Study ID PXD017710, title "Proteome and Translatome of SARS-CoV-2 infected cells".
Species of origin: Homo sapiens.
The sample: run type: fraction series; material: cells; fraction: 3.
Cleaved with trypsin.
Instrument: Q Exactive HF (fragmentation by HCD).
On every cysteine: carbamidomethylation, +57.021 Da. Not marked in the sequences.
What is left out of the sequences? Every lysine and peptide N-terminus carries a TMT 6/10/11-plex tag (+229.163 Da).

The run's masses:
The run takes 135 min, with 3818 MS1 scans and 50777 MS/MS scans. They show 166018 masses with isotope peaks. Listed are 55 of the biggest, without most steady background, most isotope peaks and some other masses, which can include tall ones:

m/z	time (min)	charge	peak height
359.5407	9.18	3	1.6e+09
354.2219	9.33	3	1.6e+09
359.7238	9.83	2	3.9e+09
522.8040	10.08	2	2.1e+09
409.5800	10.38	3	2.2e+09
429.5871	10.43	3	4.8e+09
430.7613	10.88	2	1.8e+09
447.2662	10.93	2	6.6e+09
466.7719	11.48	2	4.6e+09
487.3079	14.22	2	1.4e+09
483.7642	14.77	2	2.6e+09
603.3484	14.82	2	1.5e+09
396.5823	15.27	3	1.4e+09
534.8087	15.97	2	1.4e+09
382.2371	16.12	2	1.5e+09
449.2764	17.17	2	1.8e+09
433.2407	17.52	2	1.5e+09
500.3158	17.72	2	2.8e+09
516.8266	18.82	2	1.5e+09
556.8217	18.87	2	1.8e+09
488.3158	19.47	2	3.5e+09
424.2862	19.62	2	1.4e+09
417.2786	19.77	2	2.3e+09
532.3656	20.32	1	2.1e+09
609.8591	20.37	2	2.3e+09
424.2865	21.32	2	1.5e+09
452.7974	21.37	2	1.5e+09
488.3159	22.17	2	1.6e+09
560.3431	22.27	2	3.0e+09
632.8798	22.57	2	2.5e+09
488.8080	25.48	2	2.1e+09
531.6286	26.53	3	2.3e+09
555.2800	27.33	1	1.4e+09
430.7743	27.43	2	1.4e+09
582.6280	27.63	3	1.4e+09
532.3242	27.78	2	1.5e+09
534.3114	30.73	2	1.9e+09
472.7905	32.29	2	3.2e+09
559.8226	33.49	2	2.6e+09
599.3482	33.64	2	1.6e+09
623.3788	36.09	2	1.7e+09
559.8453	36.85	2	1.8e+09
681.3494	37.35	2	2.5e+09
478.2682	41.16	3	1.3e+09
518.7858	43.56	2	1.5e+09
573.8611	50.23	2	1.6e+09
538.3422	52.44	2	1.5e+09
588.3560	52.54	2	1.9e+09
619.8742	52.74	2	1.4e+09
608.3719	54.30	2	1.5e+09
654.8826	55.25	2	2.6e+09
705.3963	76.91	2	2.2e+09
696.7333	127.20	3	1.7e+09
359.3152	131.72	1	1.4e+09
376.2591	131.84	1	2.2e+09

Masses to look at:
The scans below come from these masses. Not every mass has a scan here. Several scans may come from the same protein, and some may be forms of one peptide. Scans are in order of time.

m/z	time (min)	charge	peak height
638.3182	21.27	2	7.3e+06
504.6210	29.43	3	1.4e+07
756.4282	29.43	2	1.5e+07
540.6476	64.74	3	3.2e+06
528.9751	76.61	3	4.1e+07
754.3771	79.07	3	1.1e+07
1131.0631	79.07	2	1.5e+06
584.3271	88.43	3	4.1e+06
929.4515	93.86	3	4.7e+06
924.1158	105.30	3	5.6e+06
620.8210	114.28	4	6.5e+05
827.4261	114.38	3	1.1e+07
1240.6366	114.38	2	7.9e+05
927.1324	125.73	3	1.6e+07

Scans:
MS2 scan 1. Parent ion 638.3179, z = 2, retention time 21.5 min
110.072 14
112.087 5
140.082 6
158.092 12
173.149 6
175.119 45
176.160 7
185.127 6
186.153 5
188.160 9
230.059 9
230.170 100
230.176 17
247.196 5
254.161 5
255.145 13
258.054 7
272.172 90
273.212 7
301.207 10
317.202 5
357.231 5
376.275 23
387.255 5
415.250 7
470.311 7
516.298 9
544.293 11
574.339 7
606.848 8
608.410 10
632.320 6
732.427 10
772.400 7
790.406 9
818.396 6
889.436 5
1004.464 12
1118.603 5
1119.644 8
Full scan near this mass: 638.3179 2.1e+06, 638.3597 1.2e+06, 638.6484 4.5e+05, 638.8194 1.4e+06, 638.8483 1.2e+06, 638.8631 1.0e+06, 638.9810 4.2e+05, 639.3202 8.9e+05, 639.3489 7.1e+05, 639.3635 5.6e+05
Shortlist:
* SSGGGGWADPR (prob. 0.99)
Identified fragments:
ion	m/z
y1	175.119
y2	272.172
b1	317.202
b6	632.320
b7	818.396
b8	889.436
b9	1004.464
y1-NH3	158.092
y2-H2O	254.161
y2-NH3	255.145
a7	790.406
imm. R-NH3	112.087
whole tag	230.170

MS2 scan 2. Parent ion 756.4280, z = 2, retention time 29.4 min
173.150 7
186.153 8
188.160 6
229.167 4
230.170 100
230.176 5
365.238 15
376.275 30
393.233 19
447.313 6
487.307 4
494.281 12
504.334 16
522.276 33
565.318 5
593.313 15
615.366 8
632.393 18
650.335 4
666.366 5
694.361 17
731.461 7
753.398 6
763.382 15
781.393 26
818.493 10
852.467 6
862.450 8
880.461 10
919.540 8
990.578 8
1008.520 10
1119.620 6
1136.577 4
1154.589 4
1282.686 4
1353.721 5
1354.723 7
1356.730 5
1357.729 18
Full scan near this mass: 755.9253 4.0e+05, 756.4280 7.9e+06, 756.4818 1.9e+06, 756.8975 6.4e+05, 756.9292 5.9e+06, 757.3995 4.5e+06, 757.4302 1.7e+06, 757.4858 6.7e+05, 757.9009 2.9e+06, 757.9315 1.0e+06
Shortlist:
* YEATSVQQK (prob. 0.99)
Identified fragments:
ion	m/z
y1	376.275
y2	504.334
y3	632.393
y4	731.461
y5	818.493
y6	919.540
y7	990.578
y8	1119.620
b1	393.233
b2	522.276
b3	593.313
b4	694.361
b5	781.393
b6	880.461
b7	1008.520
b8	1136.577
y2-NH3	487.307
y3-NH3	615.366
b5-H2O	763.382
b6-H2O	862.450
a1	365.238
a2	494.281
a3	565.318
a4	666.366
a5	753.398
a6	852.467
whole tag	230.170

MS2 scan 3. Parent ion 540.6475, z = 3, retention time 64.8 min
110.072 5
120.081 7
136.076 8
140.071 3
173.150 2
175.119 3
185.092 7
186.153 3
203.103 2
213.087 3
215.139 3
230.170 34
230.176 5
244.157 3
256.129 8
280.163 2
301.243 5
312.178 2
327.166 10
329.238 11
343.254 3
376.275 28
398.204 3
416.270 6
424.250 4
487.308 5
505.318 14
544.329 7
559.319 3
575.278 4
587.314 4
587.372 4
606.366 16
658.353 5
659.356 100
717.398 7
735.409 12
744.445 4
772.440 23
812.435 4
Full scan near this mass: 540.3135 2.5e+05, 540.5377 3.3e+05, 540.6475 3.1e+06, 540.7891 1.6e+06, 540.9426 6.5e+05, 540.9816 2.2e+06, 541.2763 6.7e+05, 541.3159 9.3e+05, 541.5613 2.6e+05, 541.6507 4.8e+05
Shortlist:
* VSQDLIETEK (prob. 0.99)
Identified fragments:
ion	m/z
y1	376.275
y2	505.318
y3	606.366
y4	735.409
b1	329.238
b2	416.270
b3	544.329
b4	659.356
b5	772.440
y2-H2O	487.308
y2-H2O 2+	244.157
y4-H2O	717.398
a1	301.243
a5	744.445
whole tag	230.170

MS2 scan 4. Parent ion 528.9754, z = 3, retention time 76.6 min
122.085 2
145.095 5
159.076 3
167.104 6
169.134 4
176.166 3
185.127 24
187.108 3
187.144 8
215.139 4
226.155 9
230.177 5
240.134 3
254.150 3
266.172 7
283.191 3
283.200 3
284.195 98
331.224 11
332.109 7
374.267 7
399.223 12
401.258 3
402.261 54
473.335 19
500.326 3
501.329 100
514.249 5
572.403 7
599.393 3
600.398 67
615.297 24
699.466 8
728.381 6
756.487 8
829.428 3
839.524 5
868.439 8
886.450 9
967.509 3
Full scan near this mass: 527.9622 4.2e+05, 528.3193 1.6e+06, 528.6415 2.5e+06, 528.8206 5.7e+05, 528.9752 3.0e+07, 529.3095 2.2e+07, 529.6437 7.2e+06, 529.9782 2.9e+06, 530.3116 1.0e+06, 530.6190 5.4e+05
Shortlist: unassigned

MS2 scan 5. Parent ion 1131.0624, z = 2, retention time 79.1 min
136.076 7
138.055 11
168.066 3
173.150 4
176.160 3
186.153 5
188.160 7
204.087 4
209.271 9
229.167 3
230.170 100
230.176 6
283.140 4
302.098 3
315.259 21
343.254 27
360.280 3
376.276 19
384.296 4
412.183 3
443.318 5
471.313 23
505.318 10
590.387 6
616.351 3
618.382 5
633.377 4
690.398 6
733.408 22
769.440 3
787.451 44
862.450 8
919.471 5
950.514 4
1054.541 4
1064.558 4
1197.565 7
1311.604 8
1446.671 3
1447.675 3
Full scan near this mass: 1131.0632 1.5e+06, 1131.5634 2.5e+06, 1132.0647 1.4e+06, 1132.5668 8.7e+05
Shortlist:
* IQFDEGYDNYPGQEK (prob. 0.99)
Identified fragments:
ion	m/z
y1	376.276
y2	505.318
y3	633.377
y4	690.398
y5	787.451
y6	950.514
y7	1064.558
b1	343.254
b2	471.313
b3	618.382
b4	733.408
b5	862.450
b6	919.471
b8	1197.565
b9	1311.604
y3-NH3	616.351
y5-H2O	769.440
a1	315.259
a2	443.318
a3	590.387
internal PGQ	283.140
internal DEG	302.098
internal PGQE	412.183
imm. Y	136.076
whole tag	230.170

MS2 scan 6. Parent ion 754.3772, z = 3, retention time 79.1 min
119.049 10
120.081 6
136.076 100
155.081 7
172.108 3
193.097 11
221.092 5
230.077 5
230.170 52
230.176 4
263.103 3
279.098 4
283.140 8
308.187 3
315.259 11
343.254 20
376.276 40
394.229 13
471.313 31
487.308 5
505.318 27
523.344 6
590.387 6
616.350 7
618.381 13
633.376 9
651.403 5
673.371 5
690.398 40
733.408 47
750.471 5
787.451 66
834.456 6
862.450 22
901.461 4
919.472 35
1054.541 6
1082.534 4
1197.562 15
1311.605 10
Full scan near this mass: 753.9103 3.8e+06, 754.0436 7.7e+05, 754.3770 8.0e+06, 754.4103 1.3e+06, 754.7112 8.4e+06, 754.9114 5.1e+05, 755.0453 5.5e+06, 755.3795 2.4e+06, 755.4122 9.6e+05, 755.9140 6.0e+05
The same neutral mass as scan 5, in a different charge state and at about the same time. Recurring here: that scan's b6, b8, b9, y1, y2, y3, y4 and y5.
Shortlist:
* IQFDEGYDNYPGQEK (prob. 0.99)
Identified fragments:
ion	m/z
y1	376.276
y2	505.318
y3	633.376
y4	690.398
y5	787.451
y5 2+	394.229
b1	343.254
b2	471.313
b3	618.381
b4	733.408
b5	862.450
b6	919.472
b7	1082.534
b8	1197.562
b9	1311.605
y2-H2O	487.308
y3-NH3	616.350
y3-H2O 2+	308.187
y4-NH3	673.371
b6-H2O	901.461
a1	315.259
a3	590.387
a5	834.456
a7	1054.541
internal PG	155.081
internal GY-CO	193.097
internal GY	221.092
internal DN	230.077
internal FD	263.103
internal YD	279.098
internal PGQ	283.140
imm. F	120.081
imm. Y	136.076
whole tag	230.170

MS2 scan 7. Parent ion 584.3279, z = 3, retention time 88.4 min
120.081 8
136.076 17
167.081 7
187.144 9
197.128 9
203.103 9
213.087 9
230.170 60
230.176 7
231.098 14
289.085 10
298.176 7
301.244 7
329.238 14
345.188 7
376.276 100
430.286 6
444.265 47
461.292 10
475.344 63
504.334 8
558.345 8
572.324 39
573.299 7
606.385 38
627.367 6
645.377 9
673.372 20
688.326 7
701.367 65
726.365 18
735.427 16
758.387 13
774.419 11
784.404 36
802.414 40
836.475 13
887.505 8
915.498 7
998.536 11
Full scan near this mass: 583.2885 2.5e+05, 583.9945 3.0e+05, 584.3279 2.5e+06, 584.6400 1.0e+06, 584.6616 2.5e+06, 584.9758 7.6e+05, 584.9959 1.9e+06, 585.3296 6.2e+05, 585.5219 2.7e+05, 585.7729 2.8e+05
Shortlist:
* VDQETLTEMVK (prob. 0.99)
Identified fragments:
ion	m/z
y1	376.276
y2	475.344
y3	606.385
y4	735.427
y5	836.475
b1	329.238
b2	444.265
b3	572.324
b4	701.367
b5	802.414
b6	915.498
b5-H2O	784.404
b7-H2O	998.536
a1	301.244
a4	673.372
a5	774.419
a6	887.505
internal ET-CO	203.103
internal ET-H2O	213.087
internal ET	231.098
whole tag	230.170

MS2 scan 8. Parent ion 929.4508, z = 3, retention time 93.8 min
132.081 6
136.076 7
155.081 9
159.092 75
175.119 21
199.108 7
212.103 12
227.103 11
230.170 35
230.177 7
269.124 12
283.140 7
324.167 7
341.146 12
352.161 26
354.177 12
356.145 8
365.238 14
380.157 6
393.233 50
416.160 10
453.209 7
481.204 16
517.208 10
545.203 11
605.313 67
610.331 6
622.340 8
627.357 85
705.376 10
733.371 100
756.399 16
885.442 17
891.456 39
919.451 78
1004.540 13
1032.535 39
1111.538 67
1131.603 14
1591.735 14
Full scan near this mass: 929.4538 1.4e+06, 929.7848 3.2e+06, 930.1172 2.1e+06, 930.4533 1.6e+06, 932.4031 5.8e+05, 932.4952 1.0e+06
Shortlist:
* YPDQWIVPGGGM[+15.9949]EPEEEPGGAAVR (prob. 0.90)
Identified fragments:
ion	m/z
y1	175.119
y7	627.357
y8	756.399
y9	885.442
y11	1111.538
b1	393.233
b3	605.313
b4	733.371
b5	919.451
b6	1032.535
b7	1131.603
y7-NH3	610.331
y17-CH4SO	1591.735
a1	365.238
a4	705.376
a5	891.456
a6	1004.540
internal PG	155.081
internal EP-CO	199.108
internal PGG	212.103
internal EP	227.103
internal PGGG	269.124
internal PGGA	283.140
internal PDQ	341.146
internal PGGAA	354.177
internal EPE	356.145
internal PGGGM[+15.9949]	416.160
internal PGGGM[+15.9949]E	545.203
imm. Y	136.076
imm. W	159.092
whole tag	230.170

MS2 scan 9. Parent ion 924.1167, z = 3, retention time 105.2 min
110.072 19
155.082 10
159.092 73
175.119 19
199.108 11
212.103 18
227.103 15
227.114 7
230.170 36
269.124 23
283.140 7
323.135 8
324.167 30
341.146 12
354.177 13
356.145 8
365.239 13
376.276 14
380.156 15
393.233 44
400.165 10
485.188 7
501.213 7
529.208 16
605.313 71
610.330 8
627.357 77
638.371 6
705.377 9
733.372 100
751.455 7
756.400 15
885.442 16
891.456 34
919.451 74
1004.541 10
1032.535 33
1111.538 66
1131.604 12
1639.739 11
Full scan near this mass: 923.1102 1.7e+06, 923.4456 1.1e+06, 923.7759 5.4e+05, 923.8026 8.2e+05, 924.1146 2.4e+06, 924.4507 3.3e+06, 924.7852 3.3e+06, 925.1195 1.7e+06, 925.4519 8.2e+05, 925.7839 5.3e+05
Compared with scan 8, the neutral mass is about 16.00 Da lighter. Recurring here: that scan's b5, b6, b7, y1, y7, y8, y9 and y11.
Shortlist:
* YPDQWIVPGGGMEPEEEPGGAAVR (prob. 0.90)
Identified fragments:
ion	m/z
y1	175.119
y7	627.357
y8	756.400
y9	885.442
y11	1111.538
y17	1639.739
b1	393.233
b3	605.313
b4	733.372
b5	919.451
b6	1032.535
b7	1131.604
y7-NH3	610.330
a1	365.239
a4	705.377
a5	891.456
a6	1004.541
internal PG	155.082
internal EP-CO	199.108
internal PGG	212.103
internal EP	227.103
internal PGGG	269.124
internal PGGA	283.140
internal PDQ	341.146
internal PGGAA	354.177
internal EPE	356.145
internal PGGGM	400.165
internal EPEE	485.188
internal PGGGME	529.208
imm. W	159.092
whole tag	230.170

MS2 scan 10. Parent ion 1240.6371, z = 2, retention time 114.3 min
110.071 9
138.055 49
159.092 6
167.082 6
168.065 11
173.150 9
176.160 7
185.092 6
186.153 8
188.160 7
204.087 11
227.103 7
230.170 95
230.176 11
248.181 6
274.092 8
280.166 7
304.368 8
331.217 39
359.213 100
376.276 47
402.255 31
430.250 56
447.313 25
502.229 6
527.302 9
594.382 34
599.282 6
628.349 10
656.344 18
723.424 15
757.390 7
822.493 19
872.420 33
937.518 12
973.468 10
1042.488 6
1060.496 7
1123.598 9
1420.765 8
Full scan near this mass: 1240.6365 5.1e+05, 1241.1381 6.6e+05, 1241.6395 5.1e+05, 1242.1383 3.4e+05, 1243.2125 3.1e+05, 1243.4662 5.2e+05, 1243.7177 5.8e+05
Shortlist:
* EAPETDTSPSLWDVEFAK (prob. 0.99)
Identified fragments:
ion	m/z
y1	376.276
y2	447.313
y3	594.382
y4	723.424
y5	822.493
y6	937.518
y7	1123.598
y10	1420.765
b1	359.213
b2	430.250
b3	527.302
b4	656.344
b5	757.390
b6	872.420
b7	973.468
b8	1060.496
b8-H2O	1042.488
a1	331.217
a2	402.255
a4	628.349
internal SP-H2O	167.082
internal SP	185.092
internal PE	227.103
internal SLWD	502.229
internal PSLWD	599.282
imm. W	159.092
whole tag	230.170

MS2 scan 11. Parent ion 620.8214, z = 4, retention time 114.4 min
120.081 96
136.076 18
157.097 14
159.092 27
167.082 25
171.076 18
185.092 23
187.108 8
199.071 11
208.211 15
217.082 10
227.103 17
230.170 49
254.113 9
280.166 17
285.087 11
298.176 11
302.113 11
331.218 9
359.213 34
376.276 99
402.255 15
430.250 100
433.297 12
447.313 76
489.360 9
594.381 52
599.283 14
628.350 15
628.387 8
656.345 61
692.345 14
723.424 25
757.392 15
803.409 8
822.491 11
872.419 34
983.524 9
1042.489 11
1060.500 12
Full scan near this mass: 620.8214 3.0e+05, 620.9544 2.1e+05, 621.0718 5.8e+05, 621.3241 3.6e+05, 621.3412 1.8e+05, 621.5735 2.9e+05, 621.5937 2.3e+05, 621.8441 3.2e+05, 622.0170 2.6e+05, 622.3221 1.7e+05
Same neutral mass as scan 10, at another charge and at about the same time. Recurring here: that scan's b5, b6, b8, y1, y2, y3, y4 and y5.
Shortlist:
* EAPETDTSPSLWDVEFAK (prob. 0.99)
Identified fragments:
ion	m/z
y1	376.276
y2	447.313
y3	594.381
y4	723.424
y5	822.491
b1	359.213
b2	430.250
b4	656.345
b5	757.392
b6	872.419
b8	1060.500
b8-H2O	1042.489
a1	331.218
a2	402.255
a4	628.350
internal SP-CO	157.097
internal SP-H2O	167.082
internal SP	185.092
internal TD-H2O	199.071
internal TD	217.082
internal PE	227.103
internal PSL-H2O	280.166
internal PSL	298.176
internal WD	302.113
internal PSLWD	599.283
imm. F	120.081
imm. W	159.092
whole tag	230.170

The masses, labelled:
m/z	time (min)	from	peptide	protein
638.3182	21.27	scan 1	SSGGGGWADPR	IKBIP (or a close relative)
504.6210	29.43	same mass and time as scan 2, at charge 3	YEATSVQQK	TOR1AIP1
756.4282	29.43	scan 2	YEATSVQQK	TOR1AIP1
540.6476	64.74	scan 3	VSQDLIETEK	IKBIP
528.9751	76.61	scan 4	unassigned	-
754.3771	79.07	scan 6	IQFDEGYDNYPGQEK	MRPS31
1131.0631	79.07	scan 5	IQFDEGYDNYPGQEK	MRPS31
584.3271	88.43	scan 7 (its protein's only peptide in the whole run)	VDQETLTEMVK	LANCL2 (rests on one peptide)
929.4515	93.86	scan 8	YPDQWIVPGGGM[+15.9949]EPEEEPGGAAVR	NUDT4 (or a close relative)
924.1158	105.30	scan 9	YPDQWIVPGGGMEPEEEPGGAAVR	NUDT4 (or a close relative)
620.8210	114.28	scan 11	EAPETDTSPSLWDVEFAK	MRPS31
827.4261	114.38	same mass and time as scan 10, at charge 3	EAPETDTSPSLWDVEFAK	MRPS31
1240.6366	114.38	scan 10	EAPETDTSPSLWDVEFAK	MRPS31
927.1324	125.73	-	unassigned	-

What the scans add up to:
- Scans 1 and 3: 2 peptides of Isoform 4 of Inhibitor of nuclear factor kappa-B kinase-interacting protein (IKBIP, Q70UQ0-4). These scans cover residues 34-44 and 286-295 of its 377 residues. 1 of the peptides could also come from a close relative.
- Scans 5, 6, 10 and 11: 2 peptides of Small ribosomal subunit protein mS31 (MRPS31, Q92665). These scans cover residues 226-240 and 267-284 of its 395 residues.